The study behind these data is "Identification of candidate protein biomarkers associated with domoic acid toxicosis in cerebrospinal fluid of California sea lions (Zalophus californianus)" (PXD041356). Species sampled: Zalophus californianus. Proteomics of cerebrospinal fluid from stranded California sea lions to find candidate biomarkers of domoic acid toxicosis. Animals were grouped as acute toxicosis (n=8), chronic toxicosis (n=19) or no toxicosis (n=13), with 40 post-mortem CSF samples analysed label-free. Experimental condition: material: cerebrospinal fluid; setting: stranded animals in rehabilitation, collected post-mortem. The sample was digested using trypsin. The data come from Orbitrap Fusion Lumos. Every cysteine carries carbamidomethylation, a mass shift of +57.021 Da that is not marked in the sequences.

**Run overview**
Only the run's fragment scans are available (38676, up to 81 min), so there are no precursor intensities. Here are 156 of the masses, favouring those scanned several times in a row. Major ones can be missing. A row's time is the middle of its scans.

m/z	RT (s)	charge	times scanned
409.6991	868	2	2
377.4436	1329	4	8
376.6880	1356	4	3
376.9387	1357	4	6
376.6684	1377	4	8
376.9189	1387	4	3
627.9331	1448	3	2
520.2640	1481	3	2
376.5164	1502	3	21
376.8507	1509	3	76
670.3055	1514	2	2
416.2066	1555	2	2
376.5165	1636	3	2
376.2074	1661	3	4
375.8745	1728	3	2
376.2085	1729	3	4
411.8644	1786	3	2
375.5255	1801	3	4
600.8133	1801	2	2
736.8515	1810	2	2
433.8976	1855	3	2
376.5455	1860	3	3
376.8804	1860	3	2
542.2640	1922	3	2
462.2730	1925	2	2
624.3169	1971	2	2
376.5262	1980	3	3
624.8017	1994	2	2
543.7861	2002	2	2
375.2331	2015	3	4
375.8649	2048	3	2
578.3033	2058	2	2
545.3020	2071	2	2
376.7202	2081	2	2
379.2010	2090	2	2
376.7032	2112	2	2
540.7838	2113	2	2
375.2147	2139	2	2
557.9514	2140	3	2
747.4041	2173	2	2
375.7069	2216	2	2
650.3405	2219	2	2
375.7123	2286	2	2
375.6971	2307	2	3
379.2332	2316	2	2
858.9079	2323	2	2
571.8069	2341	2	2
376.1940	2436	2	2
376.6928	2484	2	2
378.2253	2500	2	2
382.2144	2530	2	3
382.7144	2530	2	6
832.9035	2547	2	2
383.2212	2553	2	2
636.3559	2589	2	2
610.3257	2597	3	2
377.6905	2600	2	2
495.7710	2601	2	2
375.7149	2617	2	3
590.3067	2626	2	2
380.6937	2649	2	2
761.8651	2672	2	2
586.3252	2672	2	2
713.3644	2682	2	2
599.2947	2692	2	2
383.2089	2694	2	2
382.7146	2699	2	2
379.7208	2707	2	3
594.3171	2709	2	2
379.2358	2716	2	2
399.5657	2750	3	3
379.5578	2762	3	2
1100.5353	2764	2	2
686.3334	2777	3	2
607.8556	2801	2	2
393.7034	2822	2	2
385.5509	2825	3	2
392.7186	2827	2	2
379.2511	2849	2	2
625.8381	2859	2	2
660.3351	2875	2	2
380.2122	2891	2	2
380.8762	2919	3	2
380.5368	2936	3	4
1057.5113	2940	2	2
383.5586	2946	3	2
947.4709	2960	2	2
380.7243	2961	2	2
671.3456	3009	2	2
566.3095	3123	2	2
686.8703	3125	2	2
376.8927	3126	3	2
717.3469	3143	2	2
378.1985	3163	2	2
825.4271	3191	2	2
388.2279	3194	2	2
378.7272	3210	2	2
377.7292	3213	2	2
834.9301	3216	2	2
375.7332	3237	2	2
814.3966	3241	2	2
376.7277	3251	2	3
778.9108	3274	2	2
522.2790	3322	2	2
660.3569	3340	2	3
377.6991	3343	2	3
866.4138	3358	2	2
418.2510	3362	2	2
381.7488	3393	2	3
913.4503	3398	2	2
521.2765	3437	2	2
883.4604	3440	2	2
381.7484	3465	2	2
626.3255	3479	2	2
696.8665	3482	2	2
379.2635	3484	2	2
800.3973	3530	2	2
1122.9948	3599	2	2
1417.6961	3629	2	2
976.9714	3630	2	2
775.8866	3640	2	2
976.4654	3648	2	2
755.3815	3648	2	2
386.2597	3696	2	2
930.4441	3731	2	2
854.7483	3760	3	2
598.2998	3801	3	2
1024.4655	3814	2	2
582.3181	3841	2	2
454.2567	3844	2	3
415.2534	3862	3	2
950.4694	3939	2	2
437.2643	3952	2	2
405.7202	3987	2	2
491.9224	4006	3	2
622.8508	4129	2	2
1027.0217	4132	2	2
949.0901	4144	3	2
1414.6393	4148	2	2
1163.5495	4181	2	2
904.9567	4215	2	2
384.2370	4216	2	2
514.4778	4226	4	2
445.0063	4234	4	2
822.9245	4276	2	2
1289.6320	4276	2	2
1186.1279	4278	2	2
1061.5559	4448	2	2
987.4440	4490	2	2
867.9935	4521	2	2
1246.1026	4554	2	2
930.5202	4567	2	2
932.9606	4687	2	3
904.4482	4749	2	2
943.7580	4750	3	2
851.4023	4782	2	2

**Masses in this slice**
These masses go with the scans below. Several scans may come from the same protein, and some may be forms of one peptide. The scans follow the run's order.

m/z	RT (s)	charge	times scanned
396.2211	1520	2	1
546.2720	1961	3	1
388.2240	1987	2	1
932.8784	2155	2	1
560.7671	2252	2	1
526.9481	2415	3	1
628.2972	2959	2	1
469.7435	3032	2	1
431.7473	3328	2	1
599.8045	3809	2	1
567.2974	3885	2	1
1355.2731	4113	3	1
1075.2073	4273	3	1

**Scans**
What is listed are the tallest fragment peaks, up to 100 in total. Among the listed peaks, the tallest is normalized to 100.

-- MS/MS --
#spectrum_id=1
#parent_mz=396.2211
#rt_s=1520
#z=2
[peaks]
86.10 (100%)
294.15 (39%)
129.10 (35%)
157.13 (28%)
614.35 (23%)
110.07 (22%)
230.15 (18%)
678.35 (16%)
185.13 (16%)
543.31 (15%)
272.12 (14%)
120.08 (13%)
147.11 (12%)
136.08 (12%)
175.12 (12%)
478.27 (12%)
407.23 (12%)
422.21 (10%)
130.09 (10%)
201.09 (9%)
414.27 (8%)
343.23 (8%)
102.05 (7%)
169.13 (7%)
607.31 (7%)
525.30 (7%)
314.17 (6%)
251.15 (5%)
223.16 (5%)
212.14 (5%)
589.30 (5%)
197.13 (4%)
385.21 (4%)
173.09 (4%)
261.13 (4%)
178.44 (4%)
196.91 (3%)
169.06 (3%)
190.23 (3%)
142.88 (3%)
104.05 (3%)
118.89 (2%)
Labelled peaks: 147.11 is y1, 294.15 is y2, 407.23 is y3, 478.27 is y4, 607.31 is y5, 678.35 is y6, 185.13 is b2, 314.17 is b3, 385.21 is b4, 129.10 is y1-18, 130.09 is y1-17, 230.15 is y2-64, 343.23 is y3-64, 414.27 is y4-64, 543.31 is y5-64, 589.30 is y5-18, 614.35 is y6-64, 157.13 is a2, 173.09 is int(AE-28), 201.09 is int(AE), 261.13 is int(IM(ox)), 272.12 is int(AEA), 86.10 is immonium L/I, 102.05 is immonium E, 104.05 is immonium M
Ranking:
1) IAEAIM(ox)K (99%)
Protein: Fumarate hydratase, mitochondrial (FH, A0A6J2EDS9)

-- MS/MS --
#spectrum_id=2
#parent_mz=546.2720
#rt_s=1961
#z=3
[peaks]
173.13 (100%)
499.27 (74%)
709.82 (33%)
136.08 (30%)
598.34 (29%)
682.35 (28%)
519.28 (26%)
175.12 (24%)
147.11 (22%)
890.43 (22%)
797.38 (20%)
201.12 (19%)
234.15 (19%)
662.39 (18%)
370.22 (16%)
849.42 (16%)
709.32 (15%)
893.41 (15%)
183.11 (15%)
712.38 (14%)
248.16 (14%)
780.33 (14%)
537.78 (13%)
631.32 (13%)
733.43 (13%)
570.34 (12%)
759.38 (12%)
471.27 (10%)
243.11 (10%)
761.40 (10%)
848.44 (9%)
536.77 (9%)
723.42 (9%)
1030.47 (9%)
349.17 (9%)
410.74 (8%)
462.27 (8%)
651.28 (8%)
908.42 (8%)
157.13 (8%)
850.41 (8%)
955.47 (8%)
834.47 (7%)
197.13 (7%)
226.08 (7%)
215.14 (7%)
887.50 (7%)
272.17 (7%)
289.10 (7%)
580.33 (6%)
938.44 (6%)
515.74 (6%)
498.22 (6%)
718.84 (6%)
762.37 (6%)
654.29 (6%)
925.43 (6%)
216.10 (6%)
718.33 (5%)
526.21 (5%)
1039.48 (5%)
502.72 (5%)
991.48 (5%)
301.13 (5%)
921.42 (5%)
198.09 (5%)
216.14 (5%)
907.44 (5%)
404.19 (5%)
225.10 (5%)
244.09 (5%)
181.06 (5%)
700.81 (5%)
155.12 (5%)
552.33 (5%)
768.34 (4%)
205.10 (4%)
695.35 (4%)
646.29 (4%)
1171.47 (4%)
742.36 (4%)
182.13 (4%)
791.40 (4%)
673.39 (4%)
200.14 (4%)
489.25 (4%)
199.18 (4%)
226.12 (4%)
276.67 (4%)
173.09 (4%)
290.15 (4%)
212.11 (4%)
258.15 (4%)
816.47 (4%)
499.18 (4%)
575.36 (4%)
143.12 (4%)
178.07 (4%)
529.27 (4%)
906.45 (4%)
Labelled peaks: 147.11 is y1, 234.15 is y2, 349.17 is y3, 462.27 is y4, 519.28 is y5, 682.35 is y6, 797.38 is y7, 925.43 is y8, 1039.48 is y9, 370.22 is b4, 499.27 is b5, 598.34 is b6, 712.38 is b7, 955.47 is b9, 216.14 is y2-18, 908.42 is y8-17, 580.33 is b6-18, 695.35 is b7-17, 938.44 is b9-17, 471.27 is a5, 570.34 is a6, 136.08 is immonium Y
Ranking:
1) RAAAEVNQDYGLDSK (99%)
Protein: Fumarate hydratase, mitochondrial (FH, A0A6J2EDS9)

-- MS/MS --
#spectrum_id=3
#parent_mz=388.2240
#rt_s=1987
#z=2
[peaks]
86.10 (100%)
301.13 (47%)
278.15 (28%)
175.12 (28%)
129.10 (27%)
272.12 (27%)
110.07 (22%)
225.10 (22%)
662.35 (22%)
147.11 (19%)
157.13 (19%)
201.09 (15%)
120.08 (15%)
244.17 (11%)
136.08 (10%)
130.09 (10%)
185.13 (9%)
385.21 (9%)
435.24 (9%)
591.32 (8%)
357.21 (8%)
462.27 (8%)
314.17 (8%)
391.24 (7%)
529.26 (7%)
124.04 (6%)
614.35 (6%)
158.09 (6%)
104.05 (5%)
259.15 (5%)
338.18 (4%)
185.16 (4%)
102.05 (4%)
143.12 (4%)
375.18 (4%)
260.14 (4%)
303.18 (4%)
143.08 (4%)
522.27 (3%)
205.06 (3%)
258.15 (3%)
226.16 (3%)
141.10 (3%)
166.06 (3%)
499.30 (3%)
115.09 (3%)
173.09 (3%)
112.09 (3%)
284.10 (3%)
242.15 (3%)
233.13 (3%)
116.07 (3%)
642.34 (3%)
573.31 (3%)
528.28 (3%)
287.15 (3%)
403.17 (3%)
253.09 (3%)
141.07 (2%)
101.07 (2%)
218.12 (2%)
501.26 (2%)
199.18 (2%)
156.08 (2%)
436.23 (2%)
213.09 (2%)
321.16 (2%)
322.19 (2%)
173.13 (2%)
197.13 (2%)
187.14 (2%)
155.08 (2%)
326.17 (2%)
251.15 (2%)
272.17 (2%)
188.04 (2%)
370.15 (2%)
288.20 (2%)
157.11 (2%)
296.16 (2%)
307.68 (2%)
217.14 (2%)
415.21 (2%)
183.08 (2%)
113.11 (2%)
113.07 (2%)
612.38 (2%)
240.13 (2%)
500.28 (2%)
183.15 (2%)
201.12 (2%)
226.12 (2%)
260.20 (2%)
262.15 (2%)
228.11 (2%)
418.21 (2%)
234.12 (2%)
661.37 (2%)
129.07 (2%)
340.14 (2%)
Compared with scan 1, the neutral mass is about 15.99 Da lighter. The peaks in common include that scan's b2, b3, b4 and y1. Moved by the same mass: that scan's y2 to 278.15, y3 to 391.24, y4 to 462.27, y5 to 591.32, y6 to 662.35.
Labelled peaks: 147.11 is y1, 278.15 is y2, 391.24 is y3, 462.27 is y4, 591.32 is y5, 296.16 is y5^2, 662.35 is y6, 185.13 is b2, 314.17 is b3, 385.21 is b4, 129.10 is y1-18, 130.09 is y1-17, 260.14 is y2-18, 573.31 is y5-18, 157.13 is a2, 357.21 is a4, 272.12 is int(AEA), 86.10 is immonium L/I, 102.05 is immonium E, 104.05 is immonium M
Ranking:
1) IAEAIMK (99%)
Protein: Fumarate hydratase, mitochondrial (FH, A0A6J2EDS9)
Likely also present: SMRPGLSPYR/3 at m/z 388.54, with 175.12 is y1, 338.18 is y2, 375.18 is b3, 435.24 is y3, 522.27 is y4, 529.26 is b5, 642.34 is b6

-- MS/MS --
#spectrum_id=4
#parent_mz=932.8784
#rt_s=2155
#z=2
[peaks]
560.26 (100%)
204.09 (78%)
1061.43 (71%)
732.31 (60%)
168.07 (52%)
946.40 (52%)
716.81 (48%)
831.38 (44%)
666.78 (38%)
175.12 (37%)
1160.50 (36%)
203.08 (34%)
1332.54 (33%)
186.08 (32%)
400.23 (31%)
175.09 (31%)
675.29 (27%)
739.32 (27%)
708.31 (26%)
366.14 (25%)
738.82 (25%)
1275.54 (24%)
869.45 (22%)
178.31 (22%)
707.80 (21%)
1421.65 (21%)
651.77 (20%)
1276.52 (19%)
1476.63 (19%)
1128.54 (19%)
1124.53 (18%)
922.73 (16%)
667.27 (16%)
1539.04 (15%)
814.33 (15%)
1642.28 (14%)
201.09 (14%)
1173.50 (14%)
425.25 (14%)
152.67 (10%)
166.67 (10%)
Labelled peaks: 175.12 is y1, 400.23 is y4, 560.26 is y5, 675.29 is y6, 732.31 is y7, 831.38 is y8, 946.40 is y9, 1061.43 is y10, 1160.50 is y11, 1275.54 is y12, 1332.54 is y13, 666.78 is y13^2, 203.08 is b2, 175.09 is a2, 201.09 is int(AE)
Ranking:
1) MAEGGSGDVDDVGDCPGAR (99%)
Protein: Armadillo repeat-containing X-linked protein 3 (ARMCX3, A0A6J2E6H0)

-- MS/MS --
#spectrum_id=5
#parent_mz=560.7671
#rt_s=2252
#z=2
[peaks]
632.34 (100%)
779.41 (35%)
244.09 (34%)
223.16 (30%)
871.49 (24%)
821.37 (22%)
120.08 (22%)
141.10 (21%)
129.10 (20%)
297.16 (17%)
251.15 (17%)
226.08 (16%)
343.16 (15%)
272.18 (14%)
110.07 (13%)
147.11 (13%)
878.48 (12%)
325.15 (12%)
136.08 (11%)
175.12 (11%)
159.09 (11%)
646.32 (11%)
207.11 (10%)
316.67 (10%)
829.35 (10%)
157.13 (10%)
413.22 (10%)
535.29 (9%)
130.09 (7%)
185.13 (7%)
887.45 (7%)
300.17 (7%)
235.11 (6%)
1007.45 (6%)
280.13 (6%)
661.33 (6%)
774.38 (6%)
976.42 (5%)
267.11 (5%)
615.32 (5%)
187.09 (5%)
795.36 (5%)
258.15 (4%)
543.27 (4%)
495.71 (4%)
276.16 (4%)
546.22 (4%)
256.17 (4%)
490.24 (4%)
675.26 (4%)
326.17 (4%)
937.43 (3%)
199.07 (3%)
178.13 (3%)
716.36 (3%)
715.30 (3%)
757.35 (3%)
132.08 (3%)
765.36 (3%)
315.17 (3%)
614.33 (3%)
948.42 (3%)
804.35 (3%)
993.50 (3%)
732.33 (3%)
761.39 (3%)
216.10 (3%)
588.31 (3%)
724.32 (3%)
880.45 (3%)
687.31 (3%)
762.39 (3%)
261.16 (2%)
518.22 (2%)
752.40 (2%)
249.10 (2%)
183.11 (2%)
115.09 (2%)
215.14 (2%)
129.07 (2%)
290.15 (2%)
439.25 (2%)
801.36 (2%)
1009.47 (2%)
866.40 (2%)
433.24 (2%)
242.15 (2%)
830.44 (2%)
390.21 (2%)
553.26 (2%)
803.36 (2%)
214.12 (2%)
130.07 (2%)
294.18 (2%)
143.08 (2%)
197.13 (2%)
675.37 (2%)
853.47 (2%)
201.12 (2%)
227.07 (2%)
Labelled peaks: 147.11 is y1, 276.16 is y2, 413.22 is y3, 661.33 is y5, 821.37 is y6, 1007.45 is y7, 300.17 is b2, 129.10 is y1-18, 130.09 is y1-17, 258.15 is y2-18, 803.36 is y6-18, 495.71 is y7-17^2, 272.18 is a2, 110.07 is immonium H, 120.08 is immonium F, 159.09 is immonium W
Ranking:
1) LWCTFHEK (99%)
Protein: Aldo-keto reductase family 1 member B1 (AKR1B1, A0A6J2BH95)

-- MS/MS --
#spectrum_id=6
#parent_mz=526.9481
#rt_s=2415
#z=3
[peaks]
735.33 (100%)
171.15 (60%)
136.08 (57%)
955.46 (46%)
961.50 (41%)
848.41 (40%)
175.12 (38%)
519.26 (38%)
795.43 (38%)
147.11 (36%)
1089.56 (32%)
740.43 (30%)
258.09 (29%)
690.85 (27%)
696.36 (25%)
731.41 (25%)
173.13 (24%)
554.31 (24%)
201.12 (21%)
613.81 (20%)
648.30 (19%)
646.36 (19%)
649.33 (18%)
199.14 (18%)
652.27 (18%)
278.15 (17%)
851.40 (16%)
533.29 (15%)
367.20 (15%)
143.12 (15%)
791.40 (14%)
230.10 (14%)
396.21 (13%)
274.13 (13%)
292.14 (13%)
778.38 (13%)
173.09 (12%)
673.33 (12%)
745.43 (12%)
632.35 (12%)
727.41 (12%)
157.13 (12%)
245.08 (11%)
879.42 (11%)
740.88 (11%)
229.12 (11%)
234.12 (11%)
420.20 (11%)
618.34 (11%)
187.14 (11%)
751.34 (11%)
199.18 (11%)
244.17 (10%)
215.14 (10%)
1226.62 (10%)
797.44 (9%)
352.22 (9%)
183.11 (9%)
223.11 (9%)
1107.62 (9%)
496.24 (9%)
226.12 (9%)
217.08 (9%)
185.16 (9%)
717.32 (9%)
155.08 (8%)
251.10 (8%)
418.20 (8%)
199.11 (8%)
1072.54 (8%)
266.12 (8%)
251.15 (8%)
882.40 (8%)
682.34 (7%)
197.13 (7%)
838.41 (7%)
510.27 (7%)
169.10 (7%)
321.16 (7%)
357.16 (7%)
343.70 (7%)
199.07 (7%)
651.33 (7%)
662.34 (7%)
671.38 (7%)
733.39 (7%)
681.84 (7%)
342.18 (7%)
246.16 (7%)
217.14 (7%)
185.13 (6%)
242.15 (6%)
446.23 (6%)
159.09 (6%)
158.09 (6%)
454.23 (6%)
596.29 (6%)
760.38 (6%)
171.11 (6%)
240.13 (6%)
Labelled peaks: 175.12 is y1, 418.20 is y3, 519.26 is y4, 648.30 is y5, 735.33 is y6, 848.41 is y7, 961.50 is y8, 1089.56 is y9, 1226.62 is y10, 613.81 is y10^2, 662.34 is y11^2, 690.85 is y12^2, 199.14 is b2, 618.34 is b6, 731.41 is b7, 158.09 is y1-17, 717.32 is y6-18, 1072.54 is y9-17, 681.84 is y12-18^2, 682.34 is y12-17^2, 171.15 is a2, 292.14 is int(GPH), 420.20 is int(GPHQ)
Ranking:
1) VVGPHQLLSETNER (99%)
Protein: Mitochondrial import inner membrane translocase subunit Tim29 (TIMM29, A0A6J2CF75)

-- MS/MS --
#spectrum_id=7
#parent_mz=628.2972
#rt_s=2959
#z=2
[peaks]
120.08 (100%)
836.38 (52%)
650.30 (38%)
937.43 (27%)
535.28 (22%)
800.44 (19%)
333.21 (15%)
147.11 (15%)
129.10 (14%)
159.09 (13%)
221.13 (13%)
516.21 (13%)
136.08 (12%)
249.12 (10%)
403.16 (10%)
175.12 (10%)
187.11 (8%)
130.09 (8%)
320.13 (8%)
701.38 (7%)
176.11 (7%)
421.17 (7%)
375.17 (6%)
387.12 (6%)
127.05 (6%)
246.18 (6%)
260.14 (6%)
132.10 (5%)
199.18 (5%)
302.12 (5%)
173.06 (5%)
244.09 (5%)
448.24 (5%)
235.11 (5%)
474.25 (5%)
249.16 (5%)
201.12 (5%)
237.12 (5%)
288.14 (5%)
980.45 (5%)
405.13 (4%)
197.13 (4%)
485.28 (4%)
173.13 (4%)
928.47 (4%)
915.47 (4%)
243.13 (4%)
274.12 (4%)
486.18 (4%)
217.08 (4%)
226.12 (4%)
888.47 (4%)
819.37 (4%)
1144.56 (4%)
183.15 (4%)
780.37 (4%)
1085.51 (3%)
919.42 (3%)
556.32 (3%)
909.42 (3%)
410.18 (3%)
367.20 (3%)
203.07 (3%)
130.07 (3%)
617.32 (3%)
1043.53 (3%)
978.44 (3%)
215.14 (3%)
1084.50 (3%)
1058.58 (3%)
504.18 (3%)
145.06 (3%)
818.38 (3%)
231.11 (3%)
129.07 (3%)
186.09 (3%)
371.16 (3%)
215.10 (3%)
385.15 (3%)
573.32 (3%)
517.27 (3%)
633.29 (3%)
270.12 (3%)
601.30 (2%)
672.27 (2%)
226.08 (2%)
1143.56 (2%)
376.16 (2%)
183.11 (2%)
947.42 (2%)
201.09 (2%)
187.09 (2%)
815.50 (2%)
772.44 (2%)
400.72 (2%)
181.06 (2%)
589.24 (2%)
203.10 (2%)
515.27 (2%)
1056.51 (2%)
Labelled peaks: nothing assigned
Ranking: none found

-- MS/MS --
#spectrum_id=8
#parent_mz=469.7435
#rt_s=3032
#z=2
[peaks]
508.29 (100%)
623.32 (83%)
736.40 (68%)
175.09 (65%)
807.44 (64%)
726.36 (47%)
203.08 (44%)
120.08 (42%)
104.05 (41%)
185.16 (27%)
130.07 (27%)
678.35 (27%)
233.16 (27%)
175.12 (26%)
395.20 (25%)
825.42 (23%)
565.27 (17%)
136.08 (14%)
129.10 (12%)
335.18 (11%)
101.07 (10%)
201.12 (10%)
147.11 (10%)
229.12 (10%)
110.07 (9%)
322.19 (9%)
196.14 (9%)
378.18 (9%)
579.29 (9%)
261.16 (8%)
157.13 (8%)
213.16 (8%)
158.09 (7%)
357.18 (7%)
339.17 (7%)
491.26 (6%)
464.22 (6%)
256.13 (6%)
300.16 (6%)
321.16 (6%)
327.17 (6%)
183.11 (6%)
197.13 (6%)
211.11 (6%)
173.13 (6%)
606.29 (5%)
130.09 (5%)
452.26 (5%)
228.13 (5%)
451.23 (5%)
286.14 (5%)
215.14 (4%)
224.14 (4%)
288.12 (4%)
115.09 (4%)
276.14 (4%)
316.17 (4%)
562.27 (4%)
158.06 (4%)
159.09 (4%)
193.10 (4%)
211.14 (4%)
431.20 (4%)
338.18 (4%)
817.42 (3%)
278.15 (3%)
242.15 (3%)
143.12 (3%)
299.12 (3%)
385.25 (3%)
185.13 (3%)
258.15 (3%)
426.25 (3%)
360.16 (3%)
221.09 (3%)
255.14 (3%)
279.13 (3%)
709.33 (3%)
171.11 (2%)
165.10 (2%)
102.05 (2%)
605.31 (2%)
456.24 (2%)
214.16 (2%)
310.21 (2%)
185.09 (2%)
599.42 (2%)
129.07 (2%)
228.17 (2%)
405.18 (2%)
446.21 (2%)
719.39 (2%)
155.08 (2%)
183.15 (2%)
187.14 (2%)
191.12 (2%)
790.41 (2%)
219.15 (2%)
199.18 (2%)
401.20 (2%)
Labelled peaks: 175.12 is y1, 338.18 is y2, 395.20 is y3, 508.29 is y4, 623.32 is y5, 736.40 is y6, 807.44 is y7, 203.08 is b2, 316.17 is b3, 431.20 is b4, 158.09 is y1-17, 321.16 is y2-17, 378.18 is y3-17, 491.26 is y4-17, 605.31 is y5-18, 606.29 is y5-17, 790.41 is y7-17, 175.09 is a2, 143.12 is int(LG-28), 157.13 is int(AI-28), 171.11 is int(LG), 185.13 is int(AI), 193.10 is int(GY-28), 201.12 is int(ID-28), 221.09 is int(GY), 229.12 is int(ID), 286.14 is int(DLG), 300.16 is int(AID), 104.05 is immonium M, 136.08 is immonium Y
Ranking:
1) MAIDLGYR (99%)
Protein: Aldo-keto reductase family 1 member B1 (AKR1B1, A0A6J2BH95)

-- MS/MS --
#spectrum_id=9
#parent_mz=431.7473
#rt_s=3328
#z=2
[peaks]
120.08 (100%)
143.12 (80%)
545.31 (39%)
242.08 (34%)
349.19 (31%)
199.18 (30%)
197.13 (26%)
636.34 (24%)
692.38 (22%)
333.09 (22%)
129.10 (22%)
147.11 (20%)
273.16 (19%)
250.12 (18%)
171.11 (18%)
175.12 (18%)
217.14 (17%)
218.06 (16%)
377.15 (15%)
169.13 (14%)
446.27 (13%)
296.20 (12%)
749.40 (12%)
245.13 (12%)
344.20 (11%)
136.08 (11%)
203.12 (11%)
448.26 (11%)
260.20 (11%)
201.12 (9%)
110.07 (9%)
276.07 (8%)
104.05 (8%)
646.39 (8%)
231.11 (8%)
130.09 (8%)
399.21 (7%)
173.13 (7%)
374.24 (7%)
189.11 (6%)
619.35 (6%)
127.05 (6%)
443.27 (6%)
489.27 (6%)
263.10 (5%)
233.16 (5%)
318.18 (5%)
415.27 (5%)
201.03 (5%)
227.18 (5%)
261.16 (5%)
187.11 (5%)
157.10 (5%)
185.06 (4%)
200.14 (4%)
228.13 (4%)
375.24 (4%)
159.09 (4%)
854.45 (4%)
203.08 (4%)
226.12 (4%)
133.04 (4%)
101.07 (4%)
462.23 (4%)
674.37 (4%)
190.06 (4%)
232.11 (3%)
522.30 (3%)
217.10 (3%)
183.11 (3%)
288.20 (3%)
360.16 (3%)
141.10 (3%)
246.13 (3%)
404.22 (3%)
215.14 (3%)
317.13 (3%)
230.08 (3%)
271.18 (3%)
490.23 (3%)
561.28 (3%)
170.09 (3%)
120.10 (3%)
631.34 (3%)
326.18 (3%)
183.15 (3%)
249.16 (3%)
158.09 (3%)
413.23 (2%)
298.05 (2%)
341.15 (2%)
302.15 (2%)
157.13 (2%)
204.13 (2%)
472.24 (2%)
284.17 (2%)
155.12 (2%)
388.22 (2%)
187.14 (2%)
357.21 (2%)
Labelled peaks: 175.12 is y1, 545.31 is y5, 273.16 is y5^2, 692.38 is y6, 171.11 is b2, 318.18 is b3, 158.09 is y1-17, 674.37 is y6-18, 143.12 is a2, 120.08 is immonium F
Ranking:
1) GLFLEGAR (20%)
2) GLFIEGAR (20%)
3) something else (60%)
Protein: Dynein heavy chain 14, axonemal isoform X1 (DNAH14, A0A6J2ELA8), if the peptide is right

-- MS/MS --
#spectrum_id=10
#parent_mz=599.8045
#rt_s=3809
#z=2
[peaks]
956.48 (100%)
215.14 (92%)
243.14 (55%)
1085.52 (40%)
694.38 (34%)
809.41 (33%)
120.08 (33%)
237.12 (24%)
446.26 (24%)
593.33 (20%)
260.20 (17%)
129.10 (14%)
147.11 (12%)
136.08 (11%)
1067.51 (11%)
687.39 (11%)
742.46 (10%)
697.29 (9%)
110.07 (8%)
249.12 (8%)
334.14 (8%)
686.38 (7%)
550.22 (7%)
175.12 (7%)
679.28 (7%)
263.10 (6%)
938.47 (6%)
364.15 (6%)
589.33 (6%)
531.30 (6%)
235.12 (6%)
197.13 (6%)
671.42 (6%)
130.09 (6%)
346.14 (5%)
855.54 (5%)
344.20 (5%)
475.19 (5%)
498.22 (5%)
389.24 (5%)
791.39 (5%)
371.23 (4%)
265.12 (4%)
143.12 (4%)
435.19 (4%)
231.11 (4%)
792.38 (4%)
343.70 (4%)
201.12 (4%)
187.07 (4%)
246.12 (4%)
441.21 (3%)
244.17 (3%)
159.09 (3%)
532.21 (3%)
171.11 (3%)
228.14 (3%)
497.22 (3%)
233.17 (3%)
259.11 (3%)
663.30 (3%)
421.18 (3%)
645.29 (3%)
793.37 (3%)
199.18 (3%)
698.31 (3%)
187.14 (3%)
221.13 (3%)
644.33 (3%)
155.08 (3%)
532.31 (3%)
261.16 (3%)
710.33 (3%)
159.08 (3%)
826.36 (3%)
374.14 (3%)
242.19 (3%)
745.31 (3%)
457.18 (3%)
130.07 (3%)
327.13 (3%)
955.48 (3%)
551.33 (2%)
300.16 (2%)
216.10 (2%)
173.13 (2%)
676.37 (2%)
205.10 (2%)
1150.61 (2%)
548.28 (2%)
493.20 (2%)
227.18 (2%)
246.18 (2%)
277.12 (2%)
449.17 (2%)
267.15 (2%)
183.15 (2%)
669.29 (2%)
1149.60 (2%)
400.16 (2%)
Labelled peaks: 147.11 is y1, 260.20 is y2, 389.24 is y3, 446.26 is y4, 593.33 is y5, 694.38 is y6, 809.41 is y7, 956.48 is y8, 1085.52 is y9, 243.14 is b2, 129.10 is y1-18, 130.09 is y1-17, 242.19 is y2-18, 371.23 is y3-18, 676.37 is y6-18, 791.39 is y7-18, 792.38 is y7-17, 938.47 is y8-18, 1067.51 is y9-18, 215.14 is a2, 159.08 is int(GE-28), 187.07 is int(GE), 205.10 is int(FG), 221.13 is int(TF-28), 231.11 is int(TF-18), 249.12 is int(TF), 259.11 is int(EF-18), 263.10 is int(FD), 277.12 is int(EF), 300.16 is int(GEL), 334.14 is int(FGE), 346.14 is int(FDT-18), 364.15 is int(FDT), 421.18 is int(DTFG), 435.19 is int(TFGE), 120.08 is immonium F
Ranking:
1) IEFDTFGELK (99%)
Protein: Fumarate hydratase, mitochondrial (FH, A0A6J2EDS9)

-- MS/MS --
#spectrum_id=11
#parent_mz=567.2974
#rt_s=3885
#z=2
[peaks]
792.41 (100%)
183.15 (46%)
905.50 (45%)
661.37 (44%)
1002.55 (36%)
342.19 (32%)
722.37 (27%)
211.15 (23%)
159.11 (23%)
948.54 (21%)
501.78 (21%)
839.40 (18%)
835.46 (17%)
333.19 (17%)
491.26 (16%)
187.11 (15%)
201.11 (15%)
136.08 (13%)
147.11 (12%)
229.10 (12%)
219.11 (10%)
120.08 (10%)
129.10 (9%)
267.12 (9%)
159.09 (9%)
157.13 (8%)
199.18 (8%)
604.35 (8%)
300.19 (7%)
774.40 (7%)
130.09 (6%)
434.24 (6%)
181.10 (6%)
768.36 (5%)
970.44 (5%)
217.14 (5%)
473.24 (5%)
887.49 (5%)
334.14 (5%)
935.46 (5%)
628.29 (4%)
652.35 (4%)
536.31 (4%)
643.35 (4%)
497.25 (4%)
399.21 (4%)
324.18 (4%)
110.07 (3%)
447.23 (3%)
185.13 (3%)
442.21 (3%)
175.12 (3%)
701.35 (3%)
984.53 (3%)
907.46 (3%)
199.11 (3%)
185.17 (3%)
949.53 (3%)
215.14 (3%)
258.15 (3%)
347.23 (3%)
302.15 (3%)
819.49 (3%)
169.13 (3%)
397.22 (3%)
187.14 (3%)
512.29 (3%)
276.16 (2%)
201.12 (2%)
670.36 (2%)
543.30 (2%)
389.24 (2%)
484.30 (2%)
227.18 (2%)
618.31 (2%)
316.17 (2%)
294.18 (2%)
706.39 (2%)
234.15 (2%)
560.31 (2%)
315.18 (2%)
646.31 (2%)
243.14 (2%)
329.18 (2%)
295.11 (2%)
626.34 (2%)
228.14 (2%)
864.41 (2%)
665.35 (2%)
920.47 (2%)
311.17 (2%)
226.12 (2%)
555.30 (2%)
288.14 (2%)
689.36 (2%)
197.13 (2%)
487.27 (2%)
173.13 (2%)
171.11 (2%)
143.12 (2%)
Labelled peaks: 147.11 is y1, 333.19 is y2, 434.24 is y3, 491.26 is y4, 604.35 is y5, 661.37 is y6, 792.41 is y7, 905.50 is y8, 1002.55 is y9, 501.78 is y9^2, 229.10 is b2, 342.19 is b3, 129.10 is y1-18, 130.09 is y1-17, 315.18 is y2-18, 316.17 is y2-17, 643.35 is y6-18, 774.40 is y7-18, 887.49 is y8-18, 984.53 is y9-18, 324.18 is b3-18, 201.11 is a2, 143.12 is int(GL-28), 171.11 is int(GL), 183.15 is int(PI-28), 211.15 is int(PI), 228.14 is int(GLG), 288.14 is int(TW), 302.15 is int(IMG), 329.18 is int(GLGT), 399.21 is int(PIMG), 512.29 is int(PIMGL), 159.09 is immonium W
Ranking:
1) MPIMGLGTWK (99%)
Protein: Aldo-keto reductase family 1 member B1 (AKR1B1, A0A6J2BH95)
Likely also present: SVLIGEFLEK/2 at m/z 567.83, with 187.11 is b2, 276.16 is y2, 300.19 is b3, 389.24 is y3, 536.31 is y4, 665.35 is y5, 722.37 is y6, 835.46 is y7, 948.54 is y8

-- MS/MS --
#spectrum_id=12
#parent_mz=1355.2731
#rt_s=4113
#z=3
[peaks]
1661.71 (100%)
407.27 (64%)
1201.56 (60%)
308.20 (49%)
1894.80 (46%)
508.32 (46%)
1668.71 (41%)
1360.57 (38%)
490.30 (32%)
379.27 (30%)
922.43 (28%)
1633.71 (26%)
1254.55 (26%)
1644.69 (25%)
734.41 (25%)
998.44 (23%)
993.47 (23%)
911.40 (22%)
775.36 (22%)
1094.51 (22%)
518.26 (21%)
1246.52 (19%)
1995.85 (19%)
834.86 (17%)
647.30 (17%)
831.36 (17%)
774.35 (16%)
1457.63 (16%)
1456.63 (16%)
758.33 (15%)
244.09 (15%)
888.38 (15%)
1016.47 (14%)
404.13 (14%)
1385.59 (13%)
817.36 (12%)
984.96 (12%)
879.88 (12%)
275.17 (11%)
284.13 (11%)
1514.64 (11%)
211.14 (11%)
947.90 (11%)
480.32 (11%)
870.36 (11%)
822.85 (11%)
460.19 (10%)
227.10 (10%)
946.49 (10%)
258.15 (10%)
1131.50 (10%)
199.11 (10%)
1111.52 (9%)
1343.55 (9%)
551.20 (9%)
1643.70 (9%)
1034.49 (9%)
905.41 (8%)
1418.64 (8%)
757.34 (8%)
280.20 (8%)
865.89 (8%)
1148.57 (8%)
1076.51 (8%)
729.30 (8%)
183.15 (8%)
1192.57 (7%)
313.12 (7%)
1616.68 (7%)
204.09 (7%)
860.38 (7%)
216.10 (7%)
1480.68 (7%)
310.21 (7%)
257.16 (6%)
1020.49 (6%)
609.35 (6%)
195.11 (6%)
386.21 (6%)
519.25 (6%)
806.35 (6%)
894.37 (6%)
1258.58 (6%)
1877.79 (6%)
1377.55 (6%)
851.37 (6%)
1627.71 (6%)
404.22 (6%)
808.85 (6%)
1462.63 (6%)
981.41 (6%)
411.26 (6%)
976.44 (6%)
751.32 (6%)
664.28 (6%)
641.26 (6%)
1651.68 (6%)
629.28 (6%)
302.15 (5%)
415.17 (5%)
Labelled peaks: nothing assigned
Ranking: none found

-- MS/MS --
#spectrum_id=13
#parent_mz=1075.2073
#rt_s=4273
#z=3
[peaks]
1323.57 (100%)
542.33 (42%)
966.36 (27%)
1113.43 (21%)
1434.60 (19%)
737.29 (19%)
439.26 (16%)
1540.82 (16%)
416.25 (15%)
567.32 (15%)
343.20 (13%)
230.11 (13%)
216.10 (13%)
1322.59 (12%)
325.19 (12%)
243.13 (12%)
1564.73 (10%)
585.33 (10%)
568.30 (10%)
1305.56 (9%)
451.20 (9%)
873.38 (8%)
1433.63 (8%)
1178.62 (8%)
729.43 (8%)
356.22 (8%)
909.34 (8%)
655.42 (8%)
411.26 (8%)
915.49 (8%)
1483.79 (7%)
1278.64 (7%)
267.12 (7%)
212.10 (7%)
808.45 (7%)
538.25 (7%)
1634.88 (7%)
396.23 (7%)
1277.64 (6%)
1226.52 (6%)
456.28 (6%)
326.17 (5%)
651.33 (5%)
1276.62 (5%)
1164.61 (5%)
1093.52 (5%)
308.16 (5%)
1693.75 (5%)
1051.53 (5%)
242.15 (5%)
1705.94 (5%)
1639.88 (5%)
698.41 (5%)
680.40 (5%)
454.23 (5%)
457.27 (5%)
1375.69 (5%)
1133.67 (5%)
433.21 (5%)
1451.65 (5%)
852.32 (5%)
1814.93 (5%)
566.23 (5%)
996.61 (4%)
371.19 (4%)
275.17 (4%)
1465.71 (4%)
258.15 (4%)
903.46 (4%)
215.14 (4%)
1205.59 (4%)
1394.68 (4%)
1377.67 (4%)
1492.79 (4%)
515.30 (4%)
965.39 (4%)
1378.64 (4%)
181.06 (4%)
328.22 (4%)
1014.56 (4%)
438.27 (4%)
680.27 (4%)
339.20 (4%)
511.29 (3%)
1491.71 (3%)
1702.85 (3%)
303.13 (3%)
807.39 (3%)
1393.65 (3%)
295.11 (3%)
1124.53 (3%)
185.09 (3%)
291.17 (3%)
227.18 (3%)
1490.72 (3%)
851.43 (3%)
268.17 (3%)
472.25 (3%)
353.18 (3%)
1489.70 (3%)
Labelled peaks: 275.17 is y2, 542.33 is y5, 655.42 is y6, 996.61 is y9, 1133.67 is y10, 1634.88 is y15, 1705.94 is y16, 1178.62 is y22^2, 216.10 is b2, 303.13 is b3, 258.15 is y2-17, 1465.71 is b28-18^2
Ranking:
1) SQSSNDTFPTAMHIAAAMEVHEVLLPGLQK at M+1 (85%)
2) something else (15%)
Protein: Fumarate hydratase, mitochondrial (FH, A0A6J2EDS9)

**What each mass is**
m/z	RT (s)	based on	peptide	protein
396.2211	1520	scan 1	IAEAIM(ox)K	Fumarate hydratase, mitochondrial (A0A6J2EDS9)
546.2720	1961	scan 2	RAAAEVNQDYGLDSK	Fumarate hydratase, mitochondrial (A0A6J2EDS9)
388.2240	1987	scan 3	IAEAIMK	Fumarate hydratase, mitochondrial (A0A6J2EDS9)
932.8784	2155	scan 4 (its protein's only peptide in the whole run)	MAEGGSGDVDDVGDCPGAR	ARMCX3 (rests on one peptide)
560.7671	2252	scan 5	LWCTFHEK	AKR1B1
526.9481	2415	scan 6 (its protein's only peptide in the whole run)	VVGPHQLLSETNER	TIMM29 (rests on one peptide)
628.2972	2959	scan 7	unassigned	-
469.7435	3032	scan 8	MAIDLGYR	AKR1B1
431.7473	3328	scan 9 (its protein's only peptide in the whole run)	GLFLEGAR (only a guess)	DNAH14, if the peptide is right (rests on one peptide)
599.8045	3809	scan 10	IEFDTFGELK	Fumarate hydratase, mitochondrial (A0A6J2EDS9)
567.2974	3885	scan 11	MPIMGLGTWK	AKR1B1
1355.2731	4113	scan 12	unassigned	-
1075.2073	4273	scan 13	SQSSNDTFPTAMHIAAAMEVHEVLLPGLQK at M+1	Fumarate hydratase, mitochondrial (A0A6J2EDS9)

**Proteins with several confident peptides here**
- Scans 1, 2, 3, 10 and 13: 4 peptides of Fumarate hydratase, mitochondrial (FH, A0A6J2EDS9). These scans cover residues 50-59, 99-120 and 182-211 of its 508 residues.
- Scans 5, 8 and 11: 3 peptides of Aldo-keto reductase family 1 member B1 (AKR1B1, A0A6J2BH95). These scans cover residues 13-22, 34-41 and 79-86 of its 316 residues.